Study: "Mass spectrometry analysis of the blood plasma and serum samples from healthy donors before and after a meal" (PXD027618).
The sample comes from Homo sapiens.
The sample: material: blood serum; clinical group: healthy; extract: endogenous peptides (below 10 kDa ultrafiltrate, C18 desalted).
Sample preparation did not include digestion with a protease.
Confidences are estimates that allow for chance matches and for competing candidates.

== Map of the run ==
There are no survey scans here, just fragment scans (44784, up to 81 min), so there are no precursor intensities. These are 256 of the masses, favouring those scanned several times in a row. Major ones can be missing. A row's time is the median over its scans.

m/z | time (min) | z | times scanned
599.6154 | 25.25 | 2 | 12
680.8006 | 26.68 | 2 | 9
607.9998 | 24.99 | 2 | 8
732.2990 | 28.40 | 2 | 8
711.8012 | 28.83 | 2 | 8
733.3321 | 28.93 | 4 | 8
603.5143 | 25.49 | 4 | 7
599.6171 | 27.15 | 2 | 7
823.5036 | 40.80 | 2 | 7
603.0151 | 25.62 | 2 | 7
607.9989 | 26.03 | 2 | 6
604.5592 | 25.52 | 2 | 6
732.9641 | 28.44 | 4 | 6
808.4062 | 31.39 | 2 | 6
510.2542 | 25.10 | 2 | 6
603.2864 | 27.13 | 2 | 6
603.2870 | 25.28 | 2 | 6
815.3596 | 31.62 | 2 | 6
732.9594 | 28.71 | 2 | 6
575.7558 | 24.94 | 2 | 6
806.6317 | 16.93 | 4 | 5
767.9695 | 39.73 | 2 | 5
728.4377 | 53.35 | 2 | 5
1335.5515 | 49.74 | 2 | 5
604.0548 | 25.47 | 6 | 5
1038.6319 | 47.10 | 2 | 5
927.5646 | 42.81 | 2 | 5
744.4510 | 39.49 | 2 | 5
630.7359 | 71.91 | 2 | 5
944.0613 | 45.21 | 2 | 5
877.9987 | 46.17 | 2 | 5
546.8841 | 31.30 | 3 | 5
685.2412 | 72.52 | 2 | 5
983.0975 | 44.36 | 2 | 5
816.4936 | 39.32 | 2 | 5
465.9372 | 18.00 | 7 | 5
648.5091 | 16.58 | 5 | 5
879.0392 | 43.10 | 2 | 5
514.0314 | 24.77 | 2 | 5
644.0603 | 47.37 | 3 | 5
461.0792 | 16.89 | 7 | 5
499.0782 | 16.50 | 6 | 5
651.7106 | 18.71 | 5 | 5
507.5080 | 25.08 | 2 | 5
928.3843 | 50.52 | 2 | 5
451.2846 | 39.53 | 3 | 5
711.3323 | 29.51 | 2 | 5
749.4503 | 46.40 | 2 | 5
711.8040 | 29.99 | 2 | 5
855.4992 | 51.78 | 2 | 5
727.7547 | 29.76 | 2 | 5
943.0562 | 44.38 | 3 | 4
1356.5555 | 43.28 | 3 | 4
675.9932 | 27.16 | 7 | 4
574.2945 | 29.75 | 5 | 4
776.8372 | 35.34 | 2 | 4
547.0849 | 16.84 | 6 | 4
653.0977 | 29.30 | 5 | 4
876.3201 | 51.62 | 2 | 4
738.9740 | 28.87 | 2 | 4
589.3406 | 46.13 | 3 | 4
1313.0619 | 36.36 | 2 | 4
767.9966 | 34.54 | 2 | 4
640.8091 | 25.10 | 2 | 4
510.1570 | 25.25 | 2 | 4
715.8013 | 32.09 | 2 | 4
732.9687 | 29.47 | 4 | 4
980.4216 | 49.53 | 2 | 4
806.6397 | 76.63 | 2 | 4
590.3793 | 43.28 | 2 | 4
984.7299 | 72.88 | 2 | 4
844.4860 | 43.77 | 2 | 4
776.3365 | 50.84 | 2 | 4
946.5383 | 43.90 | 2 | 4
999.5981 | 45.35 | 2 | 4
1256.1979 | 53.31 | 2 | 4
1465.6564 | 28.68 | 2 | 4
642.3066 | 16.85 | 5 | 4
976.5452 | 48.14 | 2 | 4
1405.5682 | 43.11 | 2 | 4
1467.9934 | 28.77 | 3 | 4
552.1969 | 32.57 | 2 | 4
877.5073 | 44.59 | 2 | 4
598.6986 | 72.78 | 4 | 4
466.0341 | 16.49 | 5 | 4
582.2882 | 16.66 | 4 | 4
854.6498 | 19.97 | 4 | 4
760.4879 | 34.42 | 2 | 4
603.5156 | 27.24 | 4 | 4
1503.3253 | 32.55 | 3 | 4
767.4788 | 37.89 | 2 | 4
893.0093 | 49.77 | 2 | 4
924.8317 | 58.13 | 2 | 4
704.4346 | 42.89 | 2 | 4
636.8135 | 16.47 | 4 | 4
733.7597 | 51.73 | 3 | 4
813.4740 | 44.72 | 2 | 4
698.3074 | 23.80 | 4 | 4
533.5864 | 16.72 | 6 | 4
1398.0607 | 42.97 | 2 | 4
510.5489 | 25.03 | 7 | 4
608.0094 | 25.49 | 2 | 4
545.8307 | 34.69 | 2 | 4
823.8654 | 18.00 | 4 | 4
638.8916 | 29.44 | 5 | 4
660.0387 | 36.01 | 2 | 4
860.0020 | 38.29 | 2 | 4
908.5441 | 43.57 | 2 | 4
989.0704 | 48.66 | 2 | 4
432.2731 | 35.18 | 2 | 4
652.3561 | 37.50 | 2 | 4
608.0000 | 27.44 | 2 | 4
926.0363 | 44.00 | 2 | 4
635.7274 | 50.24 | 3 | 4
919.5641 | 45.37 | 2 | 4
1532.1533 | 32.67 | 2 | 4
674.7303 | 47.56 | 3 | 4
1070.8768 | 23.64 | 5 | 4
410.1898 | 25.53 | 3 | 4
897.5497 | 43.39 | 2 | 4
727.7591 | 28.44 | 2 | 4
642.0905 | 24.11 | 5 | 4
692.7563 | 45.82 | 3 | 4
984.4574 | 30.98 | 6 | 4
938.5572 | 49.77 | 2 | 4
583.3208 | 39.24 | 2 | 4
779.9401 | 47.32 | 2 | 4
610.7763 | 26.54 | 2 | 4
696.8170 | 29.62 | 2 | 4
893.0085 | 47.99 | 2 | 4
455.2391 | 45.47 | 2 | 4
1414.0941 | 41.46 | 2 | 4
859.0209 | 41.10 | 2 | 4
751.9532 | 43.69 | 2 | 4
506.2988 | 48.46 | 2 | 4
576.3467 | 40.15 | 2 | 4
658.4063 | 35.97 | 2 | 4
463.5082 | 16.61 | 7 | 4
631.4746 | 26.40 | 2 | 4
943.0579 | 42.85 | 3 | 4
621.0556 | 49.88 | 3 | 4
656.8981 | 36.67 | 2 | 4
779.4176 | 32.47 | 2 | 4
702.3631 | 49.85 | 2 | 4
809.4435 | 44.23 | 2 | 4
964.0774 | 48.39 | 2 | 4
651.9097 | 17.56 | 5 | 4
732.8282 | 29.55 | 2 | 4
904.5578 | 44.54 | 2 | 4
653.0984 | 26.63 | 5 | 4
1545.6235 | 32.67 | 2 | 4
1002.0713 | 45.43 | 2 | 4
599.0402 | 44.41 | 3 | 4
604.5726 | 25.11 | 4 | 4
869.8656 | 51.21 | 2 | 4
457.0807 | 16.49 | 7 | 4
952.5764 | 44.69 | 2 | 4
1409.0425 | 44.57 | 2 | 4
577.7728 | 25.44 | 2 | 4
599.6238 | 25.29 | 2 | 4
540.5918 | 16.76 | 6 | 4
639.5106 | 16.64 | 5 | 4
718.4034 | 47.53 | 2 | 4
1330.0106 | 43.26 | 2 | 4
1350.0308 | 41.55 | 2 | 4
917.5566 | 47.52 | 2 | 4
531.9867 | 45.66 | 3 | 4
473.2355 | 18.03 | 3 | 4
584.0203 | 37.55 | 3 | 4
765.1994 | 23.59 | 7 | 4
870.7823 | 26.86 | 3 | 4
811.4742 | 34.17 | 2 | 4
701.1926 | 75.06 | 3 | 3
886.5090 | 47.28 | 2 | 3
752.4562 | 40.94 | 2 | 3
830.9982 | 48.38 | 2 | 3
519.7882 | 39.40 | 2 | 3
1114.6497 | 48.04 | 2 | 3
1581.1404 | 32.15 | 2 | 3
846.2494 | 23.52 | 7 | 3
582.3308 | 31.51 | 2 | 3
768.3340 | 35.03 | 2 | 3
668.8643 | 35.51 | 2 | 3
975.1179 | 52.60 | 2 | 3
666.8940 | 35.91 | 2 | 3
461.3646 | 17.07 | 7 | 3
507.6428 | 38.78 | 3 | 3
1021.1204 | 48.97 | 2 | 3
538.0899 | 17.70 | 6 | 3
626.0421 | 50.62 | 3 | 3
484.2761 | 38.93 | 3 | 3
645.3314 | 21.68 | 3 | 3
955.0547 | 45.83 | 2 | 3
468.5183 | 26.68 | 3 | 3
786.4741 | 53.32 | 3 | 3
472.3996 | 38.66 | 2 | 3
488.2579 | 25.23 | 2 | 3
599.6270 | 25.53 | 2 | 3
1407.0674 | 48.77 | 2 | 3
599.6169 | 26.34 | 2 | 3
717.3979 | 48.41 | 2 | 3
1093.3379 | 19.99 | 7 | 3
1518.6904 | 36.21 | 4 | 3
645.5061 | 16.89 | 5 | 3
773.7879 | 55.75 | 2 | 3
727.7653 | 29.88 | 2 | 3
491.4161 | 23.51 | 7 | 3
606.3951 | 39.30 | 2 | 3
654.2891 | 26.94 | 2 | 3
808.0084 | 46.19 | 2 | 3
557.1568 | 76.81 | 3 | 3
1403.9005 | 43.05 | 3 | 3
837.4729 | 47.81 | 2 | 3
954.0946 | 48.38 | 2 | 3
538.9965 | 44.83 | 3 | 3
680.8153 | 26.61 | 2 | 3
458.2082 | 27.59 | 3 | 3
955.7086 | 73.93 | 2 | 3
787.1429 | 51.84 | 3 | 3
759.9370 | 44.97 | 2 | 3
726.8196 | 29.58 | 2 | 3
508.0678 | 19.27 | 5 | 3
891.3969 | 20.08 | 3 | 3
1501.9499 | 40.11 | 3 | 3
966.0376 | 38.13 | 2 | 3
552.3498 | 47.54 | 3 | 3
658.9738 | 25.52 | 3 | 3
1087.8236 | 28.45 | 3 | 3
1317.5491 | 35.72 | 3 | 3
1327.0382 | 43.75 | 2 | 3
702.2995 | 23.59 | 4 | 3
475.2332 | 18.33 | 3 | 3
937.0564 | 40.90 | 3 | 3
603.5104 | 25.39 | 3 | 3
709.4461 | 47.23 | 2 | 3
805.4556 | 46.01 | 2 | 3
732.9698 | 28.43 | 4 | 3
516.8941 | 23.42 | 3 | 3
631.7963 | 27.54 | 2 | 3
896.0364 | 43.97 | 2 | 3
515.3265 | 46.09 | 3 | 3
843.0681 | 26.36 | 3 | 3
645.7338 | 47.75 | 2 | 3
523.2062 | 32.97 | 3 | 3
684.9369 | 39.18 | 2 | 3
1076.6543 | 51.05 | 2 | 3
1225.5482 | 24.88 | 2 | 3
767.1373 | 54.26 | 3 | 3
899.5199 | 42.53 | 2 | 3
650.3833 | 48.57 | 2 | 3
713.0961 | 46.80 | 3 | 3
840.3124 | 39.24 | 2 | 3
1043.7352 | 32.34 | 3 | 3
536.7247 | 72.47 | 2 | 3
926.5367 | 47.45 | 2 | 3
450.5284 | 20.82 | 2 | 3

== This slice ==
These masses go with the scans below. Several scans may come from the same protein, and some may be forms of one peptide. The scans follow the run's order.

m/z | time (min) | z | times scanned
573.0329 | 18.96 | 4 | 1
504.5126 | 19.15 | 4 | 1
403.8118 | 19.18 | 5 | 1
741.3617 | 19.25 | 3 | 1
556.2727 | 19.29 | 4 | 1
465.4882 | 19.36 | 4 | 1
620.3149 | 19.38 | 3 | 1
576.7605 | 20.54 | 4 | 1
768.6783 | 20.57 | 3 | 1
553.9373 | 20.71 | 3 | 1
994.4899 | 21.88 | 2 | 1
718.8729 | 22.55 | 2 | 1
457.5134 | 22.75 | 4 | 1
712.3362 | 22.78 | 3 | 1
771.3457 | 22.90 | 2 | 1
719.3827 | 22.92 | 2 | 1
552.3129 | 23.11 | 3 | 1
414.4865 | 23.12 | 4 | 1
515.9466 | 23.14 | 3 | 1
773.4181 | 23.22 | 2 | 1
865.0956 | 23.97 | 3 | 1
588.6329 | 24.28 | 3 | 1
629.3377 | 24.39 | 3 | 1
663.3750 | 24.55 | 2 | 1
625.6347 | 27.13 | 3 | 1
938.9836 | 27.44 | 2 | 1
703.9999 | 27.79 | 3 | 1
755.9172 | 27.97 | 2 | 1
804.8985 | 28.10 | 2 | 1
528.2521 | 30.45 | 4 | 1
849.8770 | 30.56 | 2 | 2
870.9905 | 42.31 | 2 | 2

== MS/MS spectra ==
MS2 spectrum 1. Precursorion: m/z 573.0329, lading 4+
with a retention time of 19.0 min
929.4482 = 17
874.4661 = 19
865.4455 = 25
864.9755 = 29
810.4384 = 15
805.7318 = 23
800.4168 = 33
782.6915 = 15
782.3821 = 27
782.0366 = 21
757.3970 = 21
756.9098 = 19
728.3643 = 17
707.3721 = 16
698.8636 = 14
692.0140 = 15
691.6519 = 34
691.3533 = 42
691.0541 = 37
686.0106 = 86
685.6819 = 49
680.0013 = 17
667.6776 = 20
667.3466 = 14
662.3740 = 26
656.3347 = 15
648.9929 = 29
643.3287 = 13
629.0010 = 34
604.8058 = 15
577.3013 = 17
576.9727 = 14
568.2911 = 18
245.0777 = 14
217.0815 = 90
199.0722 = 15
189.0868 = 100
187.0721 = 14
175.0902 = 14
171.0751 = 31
Likeliest peptide: SEQSEESVGGRVAERKQVENA
ID confidence: 90%
Source protein: LIM domain and actin-binding protein 1 (LIMA1, Q9UHB6)
Annotated peaks:
  189.0868 a2
  217.0815 b2
  800.4168 y15++
  648.9929 y18+++
  756.9098 y14++
  929.4482 b17++
  707.3721 y13++
  199.0722 b2-H2O
  187.0721 y2-NH3
  576.9727 y16+++
  698.8636 y13-NH3++

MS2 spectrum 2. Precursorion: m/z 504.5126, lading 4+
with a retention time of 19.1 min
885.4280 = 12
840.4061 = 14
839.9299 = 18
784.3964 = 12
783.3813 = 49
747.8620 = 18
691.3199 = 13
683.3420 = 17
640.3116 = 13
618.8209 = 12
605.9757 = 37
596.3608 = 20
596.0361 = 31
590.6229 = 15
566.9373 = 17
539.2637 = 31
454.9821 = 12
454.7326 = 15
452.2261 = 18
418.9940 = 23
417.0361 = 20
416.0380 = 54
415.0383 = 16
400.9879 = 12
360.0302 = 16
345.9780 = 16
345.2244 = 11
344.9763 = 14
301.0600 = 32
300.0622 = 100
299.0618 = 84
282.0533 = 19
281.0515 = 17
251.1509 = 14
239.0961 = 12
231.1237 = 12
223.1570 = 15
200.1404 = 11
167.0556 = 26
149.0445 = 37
Likeliest peptide: AKHIAEEADRKYEEVAR
ID confidence: 99%
Source protein: Tropomyosin alpha-4 chain (TPM4, P67936) (or a close relative)
Annotated peaks:
  783.3813 y13++
  605.9757 y15+++
  839.9299 y14++
  747.8620 y12++
  683.3420 y11++
  590.6229 b15+++
  454.7326 y15++++
  885.4280 b15++
  454.9821 y15++++ isotope
  618.8209 y10++
  200.1404 b2
  345.2244 y3

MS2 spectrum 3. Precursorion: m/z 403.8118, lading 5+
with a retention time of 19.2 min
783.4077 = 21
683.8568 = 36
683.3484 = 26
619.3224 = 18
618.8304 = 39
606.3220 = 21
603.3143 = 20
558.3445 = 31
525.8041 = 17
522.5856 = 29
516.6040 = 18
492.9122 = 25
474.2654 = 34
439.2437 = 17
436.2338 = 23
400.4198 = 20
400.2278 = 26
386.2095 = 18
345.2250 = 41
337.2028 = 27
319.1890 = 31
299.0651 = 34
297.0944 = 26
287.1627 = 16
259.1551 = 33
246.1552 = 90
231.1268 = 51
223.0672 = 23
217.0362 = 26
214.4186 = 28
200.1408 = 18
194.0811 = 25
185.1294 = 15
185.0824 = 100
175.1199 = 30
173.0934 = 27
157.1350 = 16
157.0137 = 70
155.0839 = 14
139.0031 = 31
Same neutral mass as scan 2, in a different charge state and at about the same time. Recurring here: that scan's b2, y3, y10++ and y11++.
Likeliest peptide: AKHIAEEADRKYEEVAR
ID confidence: 99%
Source protein: Tropomyosin alpha-4 chain (TPM4, P67936) (or a close relative)
Annotated peaks:
  246.1552 y2
  345.2250 y3
  618.8304 y10++
  474.2654 y4
  319.1890 b3-H2O
  175.1199 y1
  522.5856 y13+++
  337.2028 b3
  683.3484 y11++
  603.3143 y5
  200.1408 b2

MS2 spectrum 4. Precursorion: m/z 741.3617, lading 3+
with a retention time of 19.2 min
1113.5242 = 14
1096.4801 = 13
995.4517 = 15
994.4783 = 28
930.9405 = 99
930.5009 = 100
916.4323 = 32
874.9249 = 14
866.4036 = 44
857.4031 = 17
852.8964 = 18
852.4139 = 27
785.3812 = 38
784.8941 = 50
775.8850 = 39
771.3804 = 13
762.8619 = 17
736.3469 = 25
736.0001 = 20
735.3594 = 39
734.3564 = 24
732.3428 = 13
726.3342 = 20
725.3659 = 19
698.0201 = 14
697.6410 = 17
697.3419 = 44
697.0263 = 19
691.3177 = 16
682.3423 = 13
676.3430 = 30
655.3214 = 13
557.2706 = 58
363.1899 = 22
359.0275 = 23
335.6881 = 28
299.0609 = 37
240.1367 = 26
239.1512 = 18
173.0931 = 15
Likeliest peptide: RLREDENAEPVGTTYQKTD
ID confidence: 90%
Source protein: Drebrin (DBN1, Q16643)
Annotated peaks:
  557.2706 b9++
  784.8941 b14++
  866.4036 b15++
  735.3594 parent-H2O+++
  775.8850 b14-H2O++
  994.4783 b17++
  335.6881 b5++
  734.3564 b13++
  363.1899 y3
  725.3659 b13-H2O++
  857.4031 b15-H2O++
  173.0931 y3-H2O++
  995.4517 y9-NH3
  1113.5242 b9
  655.3214 b11++
  1096.4801 b9-NH3

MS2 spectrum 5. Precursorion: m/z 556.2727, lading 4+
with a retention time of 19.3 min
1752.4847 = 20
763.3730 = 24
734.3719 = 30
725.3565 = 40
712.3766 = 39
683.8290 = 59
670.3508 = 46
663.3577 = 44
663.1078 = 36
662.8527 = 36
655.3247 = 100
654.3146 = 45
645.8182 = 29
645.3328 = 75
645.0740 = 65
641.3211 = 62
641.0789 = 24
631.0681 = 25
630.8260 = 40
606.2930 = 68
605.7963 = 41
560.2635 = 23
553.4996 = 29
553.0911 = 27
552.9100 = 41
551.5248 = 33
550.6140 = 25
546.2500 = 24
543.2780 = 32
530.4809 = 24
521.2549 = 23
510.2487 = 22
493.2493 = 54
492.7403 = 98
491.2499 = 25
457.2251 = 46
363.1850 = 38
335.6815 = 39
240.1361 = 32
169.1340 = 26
The same neutral mass as scan 4, at another charge and at about the same time. Recurring here: scan 4's b5++, b11++, b13++ and y3.
Likeliest peptide: RLREDENAEPVGTTYQKTD
ID confidence: 99%
Source protein: Drebrin (DBN1, Q16643)
Annotated peaks:
  655.3247 b11++
  492.7403 b8++
  683.8290 b12++
  670.3508 b5
  457.2251 b7++
  654.3146 y5
  605.7963 b10++
  725.3565 b13-H2O++
  335.6815 b5++
  363.1850 y3
  734.3719 b13++
  491.2499 y4

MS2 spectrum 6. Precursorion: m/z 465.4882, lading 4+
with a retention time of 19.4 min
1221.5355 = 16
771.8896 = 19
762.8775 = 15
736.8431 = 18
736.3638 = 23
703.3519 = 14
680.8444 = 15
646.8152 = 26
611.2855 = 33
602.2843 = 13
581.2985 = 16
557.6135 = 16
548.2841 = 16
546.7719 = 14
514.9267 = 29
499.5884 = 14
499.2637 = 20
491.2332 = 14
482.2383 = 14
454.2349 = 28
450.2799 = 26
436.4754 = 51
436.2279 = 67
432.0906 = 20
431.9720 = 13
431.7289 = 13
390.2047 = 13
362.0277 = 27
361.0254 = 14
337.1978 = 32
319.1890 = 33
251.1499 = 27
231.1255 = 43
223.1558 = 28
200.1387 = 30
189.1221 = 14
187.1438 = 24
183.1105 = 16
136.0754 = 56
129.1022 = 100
Against scan 3, the neutral mass is about 156.10 Da lighter. Recurring here: that scan's b2 and b3. Shifted by that mass: that scan's y3 to 189.1221 (y2 here).
Likeliest peptide: AKHIAEEADRKYEEVA
ID confidence: 90%
Source protein: Tropomyosin alpha-4 chain (TPM4, P67936) (or a close relative)
Annotated peaks:
  136.0754 Y immonium
  319.1890 b3-H2O
  337.1978 b3
  200.1387 b2
  450.2799 b4
  557.6135 b14+++
  183.1105 b2-NH3
  762.8775 b13-NH3++
  189.1221 y2
  390.2047 b7++

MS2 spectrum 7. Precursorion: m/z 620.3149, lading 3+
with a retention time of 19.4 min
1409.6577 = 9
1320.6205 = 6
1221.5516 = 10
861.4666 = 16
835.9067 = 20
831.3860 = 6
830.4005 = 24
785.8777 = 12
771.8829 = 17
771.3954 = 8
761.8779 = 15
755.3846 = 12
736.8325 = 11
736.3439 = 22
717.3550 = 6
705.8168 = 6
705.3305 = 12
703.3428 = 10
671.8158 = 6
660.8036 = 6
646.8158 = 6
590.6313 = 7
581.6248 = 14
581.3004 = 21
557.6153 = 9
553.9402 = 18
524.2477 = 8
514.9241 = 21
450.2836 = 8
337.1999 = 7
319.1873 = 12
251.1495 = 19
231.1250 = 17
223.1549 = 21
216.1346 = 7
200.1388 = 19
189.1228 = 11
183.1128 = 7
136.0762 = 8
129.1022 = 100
Same neutral mass as scan 6, at another charge and at about the same time. Recurring here: scan 6's b2, b3, b4 and y2.
Likeliest peptide: AKHIAEEADRKYEEVA
ID confidence: 90%
Source protein: Tropomyosin alpha-4 chain (TPM4, P67936) (or a close relative)
Annotated peaks:
  830.4005 y14++
  835.9067 b14++
  200.1388 b2
  553.9402 y14+++
  761.8779 y13++
  319.1873 b3-H2O
  705.3305 y12++
  189.1228 y2
  1409.6577 y12
  450.2836 b4
  136.0762 Y immonium
  771.3954 b13++
  337.1999 b3
  183.1128 b2-NH3
  1320.6205 y11-H2O
  660.8036 y11-H2O++

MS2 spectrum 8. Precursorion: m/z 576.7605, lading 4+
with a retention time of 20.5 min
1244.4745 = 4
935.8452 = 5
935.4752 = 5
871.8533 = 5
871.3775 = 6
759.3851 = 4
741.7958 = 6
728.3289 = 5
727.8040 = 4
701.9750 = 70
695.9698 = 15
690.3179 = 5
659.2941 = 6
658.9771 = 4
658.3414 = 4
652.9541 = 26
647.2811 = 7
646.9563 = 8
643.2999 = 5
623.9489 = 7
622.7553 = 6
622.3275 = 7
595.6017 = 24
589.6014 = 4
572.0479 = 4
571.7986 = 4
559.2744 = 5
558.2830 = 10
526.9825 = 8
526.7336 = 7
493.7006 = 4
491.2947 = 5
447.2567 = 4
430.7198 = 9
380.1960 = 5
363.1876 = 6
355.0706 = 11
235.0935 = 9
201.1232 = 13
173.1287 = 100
Likeliest peptide: SIFGDHRDEEEETHMKKSE
ID confidence: 90%
Source protein: Drebrin (DBN1, Q16643)
Annotated peaks:
  173.1287 a2
  701.9750 y17+++
  652.9541 y16+++
  595.6017 y14+++
  201.1232 b2
  430.7198 y7++
  235.0935 y2
  526.9825 y17++++ isotope
  622.3275 y5
  526.7336 y17++++
  363.1876 y3
  380.1960 y6++
  759.3851 y6

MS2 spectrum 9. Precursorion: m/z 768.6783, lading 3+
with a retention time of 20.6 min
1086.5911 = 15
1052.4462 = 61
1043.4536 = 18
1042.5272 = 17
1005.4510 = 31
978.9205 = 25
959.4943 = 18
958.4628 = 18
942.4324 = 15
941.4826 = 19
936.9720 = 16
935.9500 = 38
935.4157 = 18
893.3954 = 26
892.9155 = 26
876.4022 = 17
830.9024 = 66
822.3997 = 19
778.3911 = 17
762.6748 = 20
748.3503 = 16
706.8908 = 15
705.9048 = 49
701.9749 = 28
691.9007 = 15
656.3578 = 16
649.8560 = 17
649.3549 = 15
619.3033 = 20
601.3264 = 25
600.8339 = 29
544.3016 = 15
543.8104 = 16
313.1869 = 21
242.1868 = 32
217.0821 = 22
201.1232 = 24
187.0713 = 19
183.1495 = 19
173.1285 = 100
Likeliest peptide: SIFGDHRDEEEETHMKKSE
ID confidence: 60%
Source protein: Drebrin (DBN1, Q16643), if the peptide is right
Annotated peaks:
  173.1285 a2
  1052.4462 y17++
  701.9749 y17+++
  978.9205 y16++
  201.1232 b2
  217.0821 y2-H2O
  762.6748 parent-H2O+++
  1043.4536 y17-H2O++

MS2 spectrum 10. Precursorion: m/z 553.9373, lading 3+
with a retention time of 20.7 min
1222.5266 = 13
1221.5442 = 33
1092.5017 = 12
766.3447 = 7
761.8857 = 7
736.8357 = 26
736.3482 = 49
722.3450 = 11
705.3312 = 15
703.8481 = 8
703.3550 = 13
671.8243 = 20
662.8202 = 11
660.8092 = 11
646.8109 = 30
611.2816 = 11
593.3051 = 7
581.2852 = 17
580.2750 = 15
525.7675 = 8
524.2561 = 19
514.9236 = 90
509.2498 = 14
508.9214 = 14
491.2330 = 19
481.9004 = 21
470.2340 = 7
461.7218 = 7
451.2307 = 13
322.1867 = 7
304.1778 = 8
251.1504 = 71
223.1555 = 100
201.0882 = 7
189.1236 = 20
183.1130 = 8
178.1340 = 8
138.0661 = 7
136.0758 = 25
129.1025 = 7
Relative to scan 7, the neutral mass is about 199.13 Da lighter. Recurring here: that scan's y2, y12++ and y13++. Shifted by that mass, divided by the ion's charge: that scan's b4 to 251.1504 (b2 here), b13++ to 671.8243 (b11++ here), b14++ to 736.3482 (b12++ here).
Likeliest peptide: HIAEEADRKYEEVA
ID confidence: 99%
Source protein: Tropomyosin alpha-4 chain (TPM4, P67936) (or a close relative)
Annotated peaks:
  223.1555 a2
  251.1504 b2
  736.3482 b12++
  136.0758 Y immonium
  671.8243 b11++
  189.1236 y2
  580.2750 b5
  705.3312 y12++
  451.2307 b4
  660.8092 y11-H2O++
  662.8202 b11-H2O++
  304.1778 b3-H2O
  525.7675 b9++
  322.1867 b3
  461.7218 b8++
  201.0882 internal AE
  761.8857 y13++
  766.3447 b7

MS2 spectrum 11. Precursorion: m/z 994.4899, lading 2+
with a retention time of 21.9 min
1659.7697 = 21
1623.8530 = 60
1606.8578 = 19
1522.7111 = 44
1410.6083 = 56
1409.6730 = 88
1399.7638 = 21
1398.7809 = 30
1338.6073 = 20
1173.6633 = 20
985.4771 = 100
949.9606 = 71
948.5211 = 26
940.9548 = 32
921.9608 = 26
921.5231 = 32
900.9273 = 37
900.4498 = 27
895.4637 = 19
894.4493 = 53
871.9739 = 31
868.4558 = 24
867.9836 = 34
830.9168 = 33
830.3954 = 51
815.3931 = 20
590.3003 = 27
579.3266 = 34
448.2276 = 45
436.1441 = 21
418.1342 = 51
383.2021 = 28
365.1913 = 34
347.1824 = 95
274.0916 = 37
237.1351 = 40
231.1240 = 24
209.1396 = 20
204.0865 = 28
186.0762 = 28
Relative to scan 7, the neutral mass is about 129.04 Da heavier. Shared peaks include scan 7's y12 and y14++. Moved by the same mass: scan 7's b4 to 579.3266 (b5 here).
Likeliest peptide: EAKHIAEEADRKYEEVA
ID confidence: 90%
Source protein: Tropomyosin alpha-4 chain (TPM4, P67936) (or a close relative)
Annotated peaks:
  985.4771 parent-H2O++
  1409.6730 y12
  949.9606 b16++
  894.4493 y15++
  830.3954 y14++
  448.2276 b4-H2O
  1522.7111 y13
  579.3266 b5
  940.9548 b16-H2O++
  1659.7697 y14
  1338.6073 y11
Probably mixed in: HVQPQPQPKPQVQLHVQ (2+, m/z 994.55): b2 237.1351, b3 365.1913, y3 383.2021, b5 590.3003, y8 948.5211, y10 1173.6633, y12 1398.7809

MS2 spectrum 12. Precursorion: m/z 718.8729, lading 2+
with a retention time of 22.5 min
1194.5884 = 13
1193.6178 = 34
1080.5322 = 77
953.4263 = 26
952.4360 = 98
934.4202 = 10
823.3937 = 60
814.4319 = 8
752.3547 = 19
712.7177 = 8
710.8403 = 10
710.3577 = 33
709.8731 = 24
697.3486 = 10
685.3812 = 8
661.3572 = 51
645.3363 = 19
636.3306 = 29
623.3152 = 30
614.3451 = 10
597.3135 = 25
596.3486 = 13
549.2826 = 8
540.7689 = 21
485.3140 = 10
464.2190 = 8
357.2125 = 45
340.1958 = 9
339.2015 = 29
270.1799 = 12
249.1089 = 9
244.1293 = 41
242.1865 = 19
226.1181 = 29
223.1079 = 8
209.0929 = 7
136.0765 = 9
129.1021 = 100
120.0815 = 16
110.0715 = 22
Likeliest peptide: DKLKEAETRAEF
ID confidence: 99%
Source protein: Tropomyosin alpha-4 chain (TPM4, P67936) (or a close relative)
Annotated peaks:
  952.4360 y8
  1080.5322 y9
  823.3937 y7
  661.3572 y11++
  357.2125 b3
  244.1293 b2
  1193.6178 y10
  710.3577 parent-NH3++
  623.3152 y5
  339.2015 b3-H2O
  226.1181 b2-H2O
  636.3306 b11++
  597.3135 y10++
  709.8731 parent-H2O++
  540.7689 y9++
  242.1865 internal KL
  752.3547 y6
  120.0815 F immonium
  596.3486 b5-H2O
  485.3140 b4
  614.3451 b5
  934.4202 y8-H2O
  685.3812 b6
  814.4319 b7

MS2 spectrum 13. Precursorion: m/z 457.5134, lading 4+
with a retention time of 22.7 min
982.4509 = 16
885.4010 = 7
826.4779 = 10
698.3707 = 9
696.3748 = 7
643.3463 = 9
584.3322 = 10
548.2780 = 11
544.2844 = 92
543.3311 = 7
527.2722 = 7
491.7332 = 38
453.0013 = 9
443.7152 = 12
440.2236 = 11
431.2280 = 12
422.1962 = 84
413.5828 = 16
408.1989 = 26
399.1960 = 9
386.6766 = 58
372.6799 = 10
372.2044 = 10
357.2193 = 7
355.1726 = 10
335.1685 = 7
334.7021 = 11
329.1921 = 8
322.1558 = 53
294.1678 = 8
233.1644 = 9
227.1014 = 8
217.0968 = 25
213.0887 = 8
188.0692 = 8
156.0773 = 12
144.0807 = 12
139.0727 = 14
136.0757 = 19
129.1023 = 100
Likeliest peptide: KLKDEVLKETVSQRPG
ID confidence: 90%
Source protein: Dynactin subunit 1 (DCTN1, Q14203)
Annotated peaks:
  544.2844 y5
  440.2236 y4-NH3
  584.3322 b10-NH3++
  643.3463 y6
  329.1921 y3
  357.2193 b6++

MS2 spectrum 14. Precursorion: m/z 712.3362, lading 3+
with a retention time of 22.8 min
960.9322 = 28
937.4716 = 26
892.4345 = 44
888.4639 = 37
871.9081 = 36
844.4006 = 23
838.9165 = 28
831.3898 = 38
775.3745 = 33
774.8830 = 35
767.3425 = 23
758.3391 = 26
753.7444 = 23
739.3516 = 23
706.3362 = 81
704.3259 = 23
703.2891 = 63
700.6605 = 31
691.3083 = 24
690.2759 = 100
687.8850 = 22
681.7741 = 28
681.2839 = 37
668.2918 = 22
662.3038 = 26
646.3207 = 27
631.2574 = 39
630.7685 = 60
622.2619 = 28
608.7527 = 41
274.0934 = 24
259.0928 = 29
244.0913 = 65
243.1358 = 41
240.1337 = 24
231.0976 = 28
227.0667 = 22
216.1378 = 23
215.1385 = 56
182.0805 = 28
Likeliest peptide: EEAEKAADESERGMKVIEN
ID confidence: 90%
Source protein: Tropomyosin alpha-4 chain (TPM4, P67936) (or a close relative)
Annotated peaks:
  706.3362 parent-H2O+++
  244.0913 y2-H2O
  831.3898 b15++
  871.9081 b16-H2O++
  774.8830 y14++
  259.0928 b2
  231.0976 a2
  838.9165 y15++
  646.3207 y11++
  739.3516 y13++
  767.3425 b14++

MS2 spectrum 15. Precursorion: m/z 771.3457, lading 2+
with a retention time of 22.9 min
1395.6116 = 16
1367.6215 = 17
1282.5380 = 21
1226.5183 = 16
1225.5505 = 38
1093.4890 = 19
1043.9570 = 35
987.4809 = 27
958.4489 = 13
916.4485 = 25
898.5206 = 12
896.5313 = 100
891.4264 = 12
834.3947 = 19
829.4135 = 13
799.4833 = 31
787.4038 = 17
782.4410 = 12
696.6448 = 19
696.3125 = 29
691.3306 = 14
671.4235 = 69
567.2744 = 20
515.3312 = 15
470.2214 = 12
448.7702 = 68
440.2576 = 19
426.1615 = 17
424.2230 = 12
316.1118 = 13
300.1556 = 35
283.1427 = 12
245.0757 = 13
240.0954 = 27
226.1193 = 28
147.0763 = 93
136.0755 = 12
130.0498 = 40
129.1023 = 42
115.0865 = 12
Likeliest peptide: [-17.0265]-QQADEAEDRAQGLQ
ID confidence: 99%
Source protein: Tropomyosin alpha-4 chain (TPM4, P67936)
Annotated peaks:
  147.0763 y1
  130.0498 y1-NH3
  300.1556 y3-NH3
  240.0954 b2
  987.4809 y9
  916.4485 y8
  1282.5380 b12
  787.4038 y7
  426.1615 b4
  1367.6215 a13
  1395.6116 b13
  316.1118 internal ADE
  283.1427 a3

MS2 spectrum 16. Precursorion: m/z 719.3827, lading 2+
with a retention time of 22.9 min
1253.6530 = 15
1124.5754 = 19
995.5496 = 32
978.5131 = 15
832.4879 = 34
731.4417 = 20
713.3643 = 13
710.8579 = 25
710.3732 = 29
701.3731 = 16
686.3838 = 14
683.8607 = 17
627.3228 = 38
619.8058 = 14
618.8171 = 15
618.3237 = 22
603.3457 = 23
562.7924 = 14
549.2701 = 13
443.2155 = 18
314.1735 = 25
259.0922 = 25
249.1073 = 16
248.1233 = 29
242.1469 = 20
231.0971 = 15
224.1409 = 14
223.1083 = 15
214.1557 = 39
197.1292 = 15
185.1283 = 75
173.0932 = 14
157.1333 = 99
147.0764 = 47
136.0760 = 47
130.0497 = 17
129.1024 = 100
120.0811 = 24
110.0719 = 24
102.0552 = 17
Likeliest peptide: ALEEYTKKLNTQ
ID confidence: 99%
Source protein: Apolipoprotein A-I (APOA1, P02647)
Annotated peaks:
  157.1333 a2
  185.1283 b2
  147.0764 y1
  136.0760 Y immonium
  627.3228 y10++
  832.4879 y7
  995.5496 y8
  248.1233 y2
  710.3732 parent-H2O++
  314.1735 b3
  259.0922 internal EE
  603.3457 y5
  618.3237 y10-H2O++
  731.4417 y6
  443.2155 b4
  683.8607 y11++
  130.0497 y1-NH3
  102.0552 E immonium
  978.5131 y8-NH3
  618.8171 y10-NH3++
  1253.6530 y10
  231.0971 y2-NH3
  562.7924 y9++

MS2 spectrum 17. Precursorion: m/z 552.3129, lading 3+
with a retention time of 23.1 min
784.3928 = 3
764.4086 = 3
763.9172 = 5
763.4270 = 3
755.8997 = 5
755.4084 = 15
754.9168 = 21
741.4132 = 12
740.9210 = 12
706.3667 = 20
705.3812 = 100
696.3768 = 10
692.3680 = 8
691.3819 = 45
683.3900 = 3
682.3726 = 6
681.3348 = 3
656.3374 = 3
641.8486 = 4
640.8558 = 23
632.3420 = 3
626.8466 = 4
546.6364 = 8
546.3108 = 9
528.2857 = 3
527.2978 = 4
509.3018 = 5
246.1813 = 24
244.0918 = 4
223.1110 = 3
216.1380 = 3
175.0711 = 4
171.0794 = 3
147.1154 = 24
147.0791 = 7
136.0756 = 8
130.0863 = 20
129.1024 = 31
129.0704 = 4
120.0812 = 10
Likeliest peptide: ERELQQIRINEVK
ID confidence: 99%
Source protein: Twinfilin-2 (TWF2, Q6IBS0)
Annotated peaks:
  705.3812 b11++
  129.1024 y1-H2O
  246.1813 y2
  147.1154 y1
  640.8558 b10++
  754.9168 b12++
  130.0863 y1-NH3
  741.4132 y6-NH3
  696.3768 b11-H2O++
  546.3108 parent-H2O+++
  546.6364 parent-NH3+++
  509.3018 y12+++
  244.0918 internal NE
  527.2978 b8++
  656.3374 b5
  632.3420 b10-NH3++
  528.2857 b4
  784.3928 b6

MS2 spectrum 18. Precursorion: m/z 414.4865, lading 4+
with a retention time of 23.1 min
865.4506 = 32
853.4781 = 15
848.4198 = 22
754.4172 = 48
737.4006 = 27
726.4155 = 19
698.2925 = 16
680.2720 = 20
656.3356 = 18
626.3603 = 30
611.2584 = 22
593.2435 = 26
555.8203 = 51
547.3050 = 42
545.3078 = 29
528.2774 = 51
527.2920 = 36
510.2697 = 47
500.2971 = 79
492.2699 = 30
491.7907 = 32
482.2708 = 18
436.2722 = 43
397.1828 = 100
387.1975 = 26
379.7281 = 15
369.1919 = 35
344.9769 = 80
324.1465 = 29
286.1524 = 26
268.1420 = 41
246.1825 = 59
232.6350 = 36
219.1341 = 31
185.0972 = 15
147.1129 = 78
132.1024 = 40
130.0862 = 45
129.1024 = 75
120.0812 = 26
Same neutral mass as scan 17, at another charge and at about the same time. Shared peaks include that scan's b4, b5, b8++, y1 and y2.
Likeliest peptide: ERELQQIRINEVK
ID confidence: 99%
Source protein: Twinfilin-2 (TWF2, Q6IBS0)
Annotated peaks:
  397.1828 b3-H2O
  500.2971 y8++
  147.1129 y1
  129.1024 y1-H2O
  246.1825 y2
  555.8203 y9-NH3++
  528.2774 b4
  510.2697 b4-H2O
  130.0862 y1-NH3
  436.2722 y7++
  268.1420 b2-H2O
  527.2920 b8++
  491.7907 y8-NH3++
  387.1975 a3
  286.1524 b2
  656.3356 b5
  379.7281 y6++

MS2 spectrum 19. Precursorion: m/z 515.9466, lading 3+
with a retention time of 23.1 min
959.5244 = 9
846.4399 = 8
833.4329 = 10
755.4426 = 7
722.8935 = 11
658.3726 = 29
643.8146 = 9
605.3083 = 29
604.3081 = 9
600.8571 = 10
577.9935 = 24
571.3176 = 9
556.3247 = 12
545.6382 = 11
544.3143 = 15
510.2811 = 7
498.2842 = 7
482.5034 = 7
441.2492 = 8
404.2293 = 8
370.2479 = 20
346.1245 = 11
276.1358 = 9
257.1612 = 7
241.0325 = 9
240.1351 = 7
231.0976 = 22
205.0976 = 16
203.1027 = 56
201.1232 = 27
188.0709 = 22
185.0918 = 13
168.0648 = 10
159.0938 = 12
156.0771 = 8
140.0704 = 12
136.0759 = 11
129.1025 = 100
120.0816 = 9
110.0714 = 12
Likeliest peptide: TEDIKLNKAEKAW
ID confidence: 99%
Source protein: Eukaryotic translation initiation factor 4 gamma 1 (EIF4G1, Q04637)
Annotated peaks:
  203.1027 a2
  658.3726 y11++
  231.0976 b2
  205.0976 y1
  544.3143 y9++
  159.0938 W immonium
  722.8935 y12++
  346.1245 b3
  600.8571 y10++
  604.3081 y5
  276.1358 y2
  959.5244 y8
  404.2293 y3
  846.4399 y7
  498.2842 b9-H2O++

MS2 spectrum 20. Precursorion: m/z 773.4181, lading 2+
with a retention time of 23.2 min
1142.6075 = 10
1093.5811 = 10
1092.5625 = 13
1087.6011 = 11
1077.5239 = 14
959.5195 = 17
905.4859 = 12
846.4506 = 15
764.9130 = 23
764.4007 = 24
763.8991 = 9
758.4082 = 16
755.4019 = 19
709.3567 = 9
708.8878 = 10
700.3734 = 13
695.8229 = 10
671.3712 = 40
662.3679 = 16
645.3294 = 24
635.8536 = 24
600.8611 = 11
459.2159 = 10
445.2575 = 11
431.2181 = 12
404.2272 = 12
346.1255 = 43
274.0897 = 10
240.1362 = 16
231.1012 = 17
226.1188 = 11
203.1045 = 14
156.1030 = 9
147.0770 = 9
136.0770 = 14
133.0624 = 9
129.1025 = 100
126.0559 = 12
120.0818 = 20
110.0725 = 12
Same neutral mass as scan 19, at another charge and at about the same time. Shared peaks include scan 19's b2, b3, y3, y7, y8 and y10++.
Likeliest peptide: TEDIKLNKAEKAW
ID confidence: 99%
Source protein: Eukaryotic translation initiation factor 4 gamma 1 (EIF4G1, Q04637)
Annotated peaks:
  346.1255 b3
  671.3712 b12++
  635.8536 b11++
  764.4007 parent-H2O++
  764.9130 parent-NH3++
  231.1012 b2
  959.5195 y8
  662.3679 b12-H2O++
  846.4506 y7
  203.1045 a2
  404.2272 y3
  431.2181 a4
  600.8611 y10++
  459.2159 b4
  1142.6075 b10

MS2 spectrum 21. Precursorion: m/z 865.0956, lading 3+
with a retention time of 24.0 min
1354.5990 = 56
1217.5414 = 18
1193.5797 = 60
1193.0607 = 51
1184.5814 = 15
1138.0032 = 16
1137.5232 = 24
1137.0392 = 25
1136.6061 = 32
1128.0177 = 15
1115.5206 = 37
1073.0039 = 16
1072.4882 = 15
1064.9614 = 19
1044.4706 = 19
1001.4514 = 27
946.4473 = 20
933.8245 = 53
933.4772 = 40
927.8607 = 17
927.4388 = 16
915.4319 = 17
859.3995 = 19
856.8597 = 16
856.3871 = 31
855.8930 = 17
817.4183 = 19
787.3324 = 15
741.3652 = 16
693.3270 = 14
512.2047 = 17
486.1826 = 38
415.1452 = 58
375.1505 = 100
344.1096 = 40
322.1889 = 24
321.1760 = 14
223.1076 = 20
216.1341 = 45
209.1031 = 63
Likeliest peptide: AHLQDVNRELTNQQEASVERQQ
ID confidence: 60%
Source protein: Dynactin subunit 1 (DCTN1, Q14203), if the peptide is right
Annotated peaks:
  209.1031 b2
  322.1889 b3
  946.4473 y8
  817.4183 y7
  915.4319 b16-H2O++
  1073.0039 b19-H2O++
  1184.5814 y10-H2O
  1128.0177 y19-NH3++
  321.1760 y5-H2O++

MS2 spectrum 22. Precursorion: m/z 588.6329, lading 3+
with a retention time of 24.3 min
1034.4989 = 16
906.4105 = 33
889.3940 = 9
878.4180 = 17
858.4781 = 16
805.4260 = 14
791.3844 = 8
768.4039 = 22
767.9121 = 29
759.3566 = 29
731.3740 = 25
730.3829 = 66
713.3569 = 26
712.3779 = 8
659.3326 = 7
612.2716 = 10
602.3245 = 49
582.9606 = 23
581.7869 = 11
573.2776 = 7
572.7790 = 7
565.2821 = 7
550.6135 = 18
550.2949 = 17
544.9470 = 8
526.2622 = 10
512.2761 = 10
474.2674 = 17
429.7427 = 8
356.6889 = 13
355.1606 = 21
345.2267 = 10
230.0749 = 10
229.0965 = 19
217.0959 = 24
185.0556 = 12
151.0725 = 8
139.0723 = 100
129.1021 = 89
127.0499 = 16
Likeliest peptide: DNPREFFKQQERVA
ID confidence: 99%
Source protein: Drebrin (DBN1, Q16643)
Annotated peaks:
  730.3829 y6
  602.3245 y5
  906.4105 b7
  767.9121 y12++
  713.3569 y6-NH3
  582.9606 parent-NH3+++
  474.2674 y4
  878.4180 a7
  1034.4989 b8
  858.4781 y7
  356.6889 y6-H2O++
  581.7869 b9++
  612.2716 b5
  345.2267 y3
  512.2761 y12+++
  230.0749 b2
  889.3940 b7-NH3
  712.3779 y6-H2O
  429.7427 y7++
  573.2776 b9-NH3++
  572.7790 b9-H2O++

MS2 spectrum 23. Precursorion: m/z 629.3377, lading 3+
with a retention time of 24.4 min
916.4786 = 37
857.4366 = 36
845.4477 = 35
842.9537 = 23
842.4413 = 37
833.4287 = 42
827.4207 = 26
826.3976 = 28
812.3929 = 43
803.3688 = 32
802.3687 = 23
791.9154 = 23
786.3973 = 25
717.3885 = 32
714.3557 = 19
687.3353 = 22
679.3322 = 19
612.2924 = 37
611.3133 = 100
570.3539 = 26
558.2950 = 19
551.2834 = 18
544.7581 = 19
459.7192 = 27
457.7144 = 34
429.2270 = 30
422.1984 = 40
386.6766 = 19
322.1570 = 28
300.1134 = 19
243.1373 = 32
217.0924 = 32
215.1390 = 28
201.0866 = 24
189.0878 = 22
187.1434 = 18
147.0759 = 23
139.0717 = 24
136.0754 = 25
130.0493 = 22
Likeliest peptide: AETEKQVALAQGRAETLA
ID confidence: 99%
Source protein: FH1/FH2 domain-containing protein 1 (FHOD1, Q9Y613)
Annotated peaks:
  833.4287 b16-H2O++
  842.4413 b16++
  916.4786 y9
  857.4366 b8
  845.4477 y8
  717.3885 y7
  429.2270 b8++
  786.3973 b7
  201.0866 b2
  791.9154 b15++
  687.3353 b6

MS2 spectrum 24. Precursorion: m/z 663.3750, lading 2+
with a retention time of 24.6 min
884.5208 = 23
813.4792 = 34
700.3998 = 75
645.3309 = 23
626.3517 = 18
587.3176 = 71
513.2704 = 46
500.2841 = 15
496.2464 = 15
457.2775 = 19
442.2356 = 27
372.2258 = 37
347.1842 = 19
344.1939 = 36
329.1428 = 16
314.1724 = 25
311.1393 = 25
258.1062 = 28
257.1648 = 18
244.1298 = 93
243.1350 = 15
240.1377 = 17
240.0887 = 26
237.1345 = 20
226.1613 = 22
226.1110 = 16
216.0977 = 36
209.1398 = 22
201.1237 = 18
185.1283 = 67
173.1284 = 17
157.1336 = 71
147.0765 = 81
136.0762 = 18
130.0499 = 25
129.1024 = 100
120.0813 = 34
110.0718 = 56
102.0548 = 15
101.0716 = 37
Likeliest peptide: ALEQAIISQKPQ
ID confidence: 99%
Source protein: Tyrosine-protein kinase SYK (SYK, P43405)
Annotated peaks:
  244.1298 y2
  147.0765 y1
  700.3998 y6
  157.1336 a2
  587.3176 y5
  185.1283 b2
  513.2704 b5
  372.2258 y3
  101.0716 Q immonium
  216.0977 internal SQ
  344.1939 internal SQK
  813.4792 y7
  442.2356 b4
  130.0499 y1-NH3
  314.1724 b3
  884.5208 y8
  457.2775 internal ISQK
  201.1237 internal IS
  626.3517 b6
  173.1284 internal IS-CO
  500.2841 y4
  102.0548 E immonium
  496.2464 b5-NH3
  243.1350 internal LE

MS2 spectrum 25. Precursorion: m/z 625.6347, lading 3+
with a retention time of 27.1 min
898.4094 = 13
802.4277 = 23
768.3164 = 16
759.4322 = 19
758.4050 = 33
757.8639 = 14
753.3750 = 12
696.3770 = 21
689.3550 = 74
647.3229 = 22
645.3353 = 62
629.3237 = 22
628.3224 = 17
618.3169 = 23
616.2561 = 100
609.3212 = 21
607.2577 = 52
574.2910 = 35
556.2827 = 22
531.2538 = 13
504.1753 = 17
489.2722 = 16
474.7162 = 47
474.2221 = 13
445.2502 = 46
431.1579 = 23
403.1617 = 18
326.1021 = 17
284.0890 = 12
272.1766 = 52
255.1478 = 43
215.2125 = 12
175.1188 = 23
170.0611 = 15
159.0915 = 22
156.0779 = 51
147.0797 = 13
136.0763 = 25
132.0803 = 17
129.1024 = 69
Likeliest peptide: KKRETDYSDGDPLDVH
ID confidence: 80%
Source protein: Calcium-activated potassium channel subunit beta-3 (KCNMB3, Q9NPA1), if the peptide is right
Annotated peaks:
  129.1024 b2++
  156.0779 y1
  255.1478 y2
  758.4050 b6
  136.0763 Y immonium
  753.3750 b13++

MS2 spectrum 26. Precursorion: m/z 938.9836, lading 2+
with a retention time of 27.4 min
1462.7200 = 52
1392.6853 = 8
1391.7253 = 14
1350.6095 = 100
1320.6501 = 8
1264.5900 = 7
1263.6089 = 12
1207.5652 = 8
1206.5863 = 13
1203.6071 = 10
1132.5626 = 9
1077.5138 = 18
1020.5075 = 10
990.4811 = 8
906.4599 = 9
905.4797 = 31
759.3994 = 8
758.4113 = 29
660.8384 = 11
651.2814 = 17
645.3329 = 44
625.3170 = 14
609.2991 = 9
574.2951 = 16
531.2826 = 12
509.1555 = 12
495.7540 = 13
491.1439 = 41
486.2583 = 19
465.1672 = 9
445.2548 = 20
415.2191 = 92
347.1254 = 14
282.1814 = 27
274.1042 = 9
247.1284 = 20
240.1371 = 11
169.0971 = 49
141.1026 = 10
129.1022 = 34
Likeliest peptide: MKPPAAQGSPAAAAAAAPALD
ID confidence: 90%
Source protein: Regulator of cell cycle RGCC (RGCC, Q9H4X1)
Annotated peaks:
  415.2191 y4
  1462.7200 b17
  282.1814 internal PAL
  247.1284 y2
  486.2583 y5
  1391.7253 b16
  625.3170 b14++
  1263.6089 y15-H2O
  660.8384 b15++
  1320.6501 b15

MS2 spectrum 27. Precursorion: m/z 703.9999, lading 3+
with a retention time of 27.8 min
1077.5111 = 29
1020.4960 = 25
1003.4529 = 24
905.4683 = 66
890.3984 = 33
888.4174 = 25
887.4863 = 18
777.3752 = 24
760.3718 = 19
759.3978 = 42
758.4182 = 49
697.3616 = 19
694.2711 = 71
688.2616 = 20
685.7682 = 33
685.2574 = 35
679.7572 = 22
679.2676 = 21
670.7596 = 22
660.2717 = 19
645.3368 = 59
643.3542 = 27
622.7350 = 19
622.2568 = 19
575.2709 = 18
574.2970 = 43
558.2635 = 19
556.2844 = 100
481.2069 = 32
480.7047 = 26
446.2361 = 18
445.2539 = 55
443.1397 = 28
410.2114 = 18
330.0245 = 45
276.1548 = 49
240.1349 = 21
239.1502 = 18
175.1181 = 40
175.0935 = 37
Likeliest peptide: AMKDEEKMEIQEMQLKE
ID confidence: 80%
Competing matches: AMKDEEKMELQEMQLKE (confidence 10%)
Leucine and isoleucine cannot be told apart here.
Source protein: Tropomyosin alpha-4 chain (TPM4, P67936) (or a close relative)
Annotated peaks for the first candidate:
  276.1548 y2
  574.2970 y9++
  890.3984 y14++
  888.4174 y7-NH3
  777.3752 y6

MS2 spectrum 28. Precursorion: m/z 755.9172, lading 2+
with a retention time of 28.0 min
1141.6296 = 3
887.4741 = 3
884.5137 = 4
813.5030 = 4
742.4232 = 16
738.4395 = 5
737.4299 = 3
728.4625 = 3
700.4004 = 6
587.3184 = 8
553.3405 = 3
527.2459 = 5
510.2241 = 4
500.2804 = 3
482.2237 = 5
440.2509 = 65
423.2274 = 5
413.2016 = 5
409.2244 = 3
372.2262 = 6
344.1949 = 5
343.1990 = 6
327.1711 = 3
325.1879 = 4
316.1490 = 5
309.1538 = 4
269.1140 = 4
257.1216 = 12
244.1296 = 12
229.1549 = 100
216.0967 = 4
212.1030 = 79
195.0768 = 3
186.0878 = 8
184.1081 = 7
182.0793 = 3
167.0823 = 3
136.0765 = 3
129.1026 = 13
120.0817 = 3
Relative to scan 24, this peptide measures about 185.08 Da heavier. The peaks in common include scan 24's y2, y3, y4, y5, y6 and y8.
Likeliest peptide: GQALEQAIISQKPQ
ID confidence: 99%
Source protein: Tyrosine-protein kinase SYK (SYK, P43405)
Annotated peaks:
  257.1216 b3
  244.1296 y2
  186.0878 b2
  587.3184 y5
  700.4004 y6
  372.2262 y3
  482.2237 b5-NH3
  884.5137 y8
  500.2804 y4
  1141.6296 y10

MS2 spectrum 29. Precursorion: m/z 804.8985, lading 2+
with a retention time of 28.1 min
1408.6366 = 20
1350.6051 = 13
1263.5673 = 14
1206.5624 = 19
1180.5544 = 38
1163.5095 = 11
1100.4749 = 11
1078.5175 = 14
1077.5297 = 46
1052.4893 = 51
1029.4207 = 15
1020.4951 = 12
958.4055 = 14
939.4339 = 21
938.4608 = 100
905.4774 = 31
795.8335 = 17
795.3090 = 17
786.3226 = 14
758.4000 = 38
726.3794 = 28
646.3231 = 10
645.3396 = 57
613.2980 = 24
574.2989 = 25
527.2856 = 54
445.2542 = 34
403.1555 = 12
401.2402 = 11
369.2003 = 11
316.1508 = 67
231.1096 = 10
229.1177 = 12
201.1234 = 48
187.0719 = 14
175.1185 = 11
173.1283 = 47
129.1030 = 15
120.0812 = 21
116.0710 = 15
Likeliest peptide: TVDIQNPDITSSRY
ID confidence: 99%
Source protein: Actin nucleation-promoting factor WAS (WAS, P42768)
Annotated peaks:
  938.4608 y8
  316.1508 b3
  201.1234 b2
  173.1283 a2
  1180.5544 y10
  726.3794 y6
  613.2980 y5

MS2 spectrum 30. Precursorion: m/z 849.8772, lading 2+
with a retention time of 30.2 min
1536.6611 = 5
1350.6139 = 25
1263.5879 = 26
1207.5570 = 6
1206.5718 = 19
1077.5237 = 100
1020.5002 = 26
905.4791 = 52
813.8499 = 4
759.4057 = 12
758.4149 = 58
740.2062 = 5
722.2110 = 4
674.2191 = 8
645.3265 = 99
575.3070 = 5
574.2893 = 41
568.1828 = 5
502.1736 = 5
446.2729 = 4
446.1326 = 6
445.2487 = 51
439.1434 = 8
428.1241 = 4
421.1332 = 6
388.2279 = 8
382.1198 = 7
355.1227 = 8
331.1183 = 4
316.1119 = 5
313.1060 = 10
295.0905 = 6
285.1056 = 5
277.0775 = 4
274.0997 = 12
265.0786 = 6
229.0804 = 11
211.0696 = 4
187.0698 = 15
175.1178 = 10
Likeliest peptide: unidentified

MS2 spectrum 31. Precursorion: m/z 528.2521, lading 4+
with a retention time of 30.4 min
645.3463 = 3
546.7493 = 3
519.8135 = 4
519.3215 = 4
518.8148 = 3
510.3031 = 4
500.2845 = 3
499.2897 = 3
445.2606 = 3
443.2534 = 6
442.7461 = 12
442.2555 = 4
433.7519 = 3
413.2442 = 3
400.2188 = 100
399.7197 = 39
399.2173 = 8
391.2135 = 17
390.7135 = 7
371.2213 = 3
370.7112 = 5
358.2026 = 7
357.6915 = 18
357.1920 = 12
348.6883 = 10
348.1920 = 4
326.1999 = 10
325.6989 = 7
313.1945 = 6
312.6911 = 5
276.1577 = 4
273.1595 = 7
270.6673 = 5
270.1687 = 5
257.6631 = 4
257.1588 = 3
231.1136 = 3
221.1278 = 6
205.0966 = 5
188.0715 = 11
Likeliest peptide: AMKDEEKMEIQEMQLKE
ID confidence: 55%
Competing matches: AMKDEEKMELQEMQLKE (confidence 5%)
Leucine and isoleucine cannot be told apart here.
Source protein: Tropomyosin alpha-4 chain (TPM4, P67936) (or a close relative), if the peptide is right
Annotated peaks for the first candidate:
  276.1577 y2
  499.2897 y4-H2O
  546.7493 b9++

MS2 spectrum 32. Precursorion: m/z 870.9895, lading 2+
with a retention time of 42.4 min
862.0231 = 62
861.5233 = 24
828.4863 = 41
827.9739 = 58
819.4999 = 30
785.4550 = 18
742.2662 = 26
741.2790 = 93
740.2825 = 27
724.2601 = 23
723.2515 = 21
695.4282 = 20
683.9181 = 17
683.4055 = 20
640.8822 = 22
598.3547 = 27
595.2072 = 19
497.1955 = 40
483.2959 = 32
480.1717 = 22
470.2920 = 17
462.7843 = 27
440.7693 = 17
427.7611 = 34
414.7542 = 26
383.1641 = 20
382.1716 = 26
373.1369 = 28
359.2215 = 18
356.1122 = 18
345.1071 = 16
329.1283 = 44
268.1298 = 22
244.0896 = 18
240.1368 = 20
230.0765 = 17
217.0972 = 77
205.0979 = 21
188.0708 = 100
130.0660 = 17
Likeliest peptide: no peptide assigned

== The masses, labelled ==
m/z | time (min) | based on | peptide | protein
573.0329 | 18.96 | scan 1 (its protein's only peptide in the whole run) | SEQSEESVGGRVAERKQVENA | LIMA1 (rests on one peptide)
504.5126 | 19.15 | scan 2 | AKHIAEEADRKYEEVAR | TPM4 (or a close relative)
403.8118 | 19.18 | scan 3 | AKHIAEEADRKYEEVAR | TPM4 (or a close relative)
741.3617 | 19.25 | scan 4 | RLREDENAEPVGTTYQKTD | DBN1
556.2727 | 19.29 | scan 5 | RLREDENAEPVGTTYQKTD | DBN1
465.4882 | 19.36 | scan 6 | AKHIAEEADRKYEEVA | TPM4 (or a close relative)
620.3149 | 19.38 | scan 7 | AKHIAEEADRKYEEVA | TPM4 (or a close relative)
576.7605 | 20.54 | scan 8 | SIFGDHRDEEEETHMKKSE | DBN1
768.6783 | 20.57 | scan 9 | SIFGDHRDEEEETHMKKSE (uncertain) | DBN1, if the peptide is right
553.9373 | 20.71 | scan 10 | HIAEEADRKYEEVA | TPM4 (or a close relative)
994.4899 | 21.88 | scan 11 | EAKHIAEEADRKYEEVA | TPM4 (or a close relative)
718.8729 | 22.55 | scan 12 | DKLKEAETRAEF | TPM4 (or a close relative)
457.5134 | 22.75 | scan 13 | KLKDEVLKETVSQRPG | DCTN1
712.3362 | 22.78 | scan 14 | EEAEKAADESERGMKVIEN | TPM4 (or a close relative)
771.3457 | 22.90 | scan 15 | [-17.0265]-QQADEAEDRAQGLQ | TPM4
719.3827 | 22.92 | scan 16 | ALEEYTKKLNTQ | APOA1
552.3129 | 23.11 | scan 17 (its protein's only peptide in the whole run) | ERELQQIRINEVK | TWF2 (rests on one peptide)
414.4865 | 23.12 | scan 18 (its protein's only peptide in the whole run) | ERELQQIRINEVK | TWF2 (rests on one peptide)
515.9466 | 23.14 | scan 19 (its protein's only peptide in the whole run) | TEDIKLNKAEKAW | EIF4G1 (rests on one peptide)
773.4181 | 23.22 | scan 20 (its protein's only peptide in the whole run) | TEDIKLNKAEKAW | EIF4G1 (rests on one peptide)
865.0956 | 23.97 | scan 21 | AHLQDVNRELTNQQEASVERQQ (uncertain) | DCTN1, if the peptide is right
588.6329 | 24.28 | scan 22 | DNPREFFKQQERVA | DBN1
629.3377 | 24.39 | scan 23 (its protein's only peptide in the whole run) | AETEKQVALAQGRAETLA | FHOD1 (rests on one peptide)
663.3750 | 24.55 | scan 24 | ALEQAIISQKPQ | SYK
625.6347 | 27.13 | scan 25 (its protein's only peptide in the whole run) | KKRETDYSDGDPLDVH (uncertain) | KCNMB3, if the peptide is right (rests on one peptide)
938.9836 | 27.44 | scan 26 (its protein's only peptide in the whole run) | MKPPAAQGSPAAAAAAAPALD | RGCC (rests on one peptide)
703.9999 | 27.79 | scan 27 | AMKDEEKMEIQEMQLKE (I or L uncertain) | TPM4 (or a close relative)
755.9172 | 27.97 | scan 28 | GQALEQAIISQKPQ | SYK
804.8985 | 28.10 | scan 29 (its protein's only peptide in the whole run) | TVDIQNPDITSSRY | WAS (rests on one peptide)
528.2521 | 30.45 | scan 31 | AMKDEEKMEIQEMQLKE (uncertain) | TPM4 (or a close relative), if the peptide is right
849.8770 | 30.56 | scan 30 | not assigned | -
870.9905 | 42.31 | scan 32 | not assigned | -

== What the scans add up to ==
- Scans 2, 3, 6, 7, 10, 11, 12, 14, 15 and 27: 8 peptides of Tropomyosin alpha-4 chain (TPM4, P67936). These scans cover residues 19-32, 78-96, 98-131 and 194-205 of its 248 residues. 7 of the peptides could also come from a close relative. Scan 31 may belong here too.
- Scans 4, 5, 8 and 22: 3 peptides of Drebrin (DBN1, Q16643). These scans cover residues 149-167, 255-273 and 288-301 of its 649 residues. Scan 9 may belong here too.
- Scans 24 and 28: 2 peptides of Tyrosine-protein kinase SYK (SYK, P43405). These scans cover residues 140-153 of its 635 residues.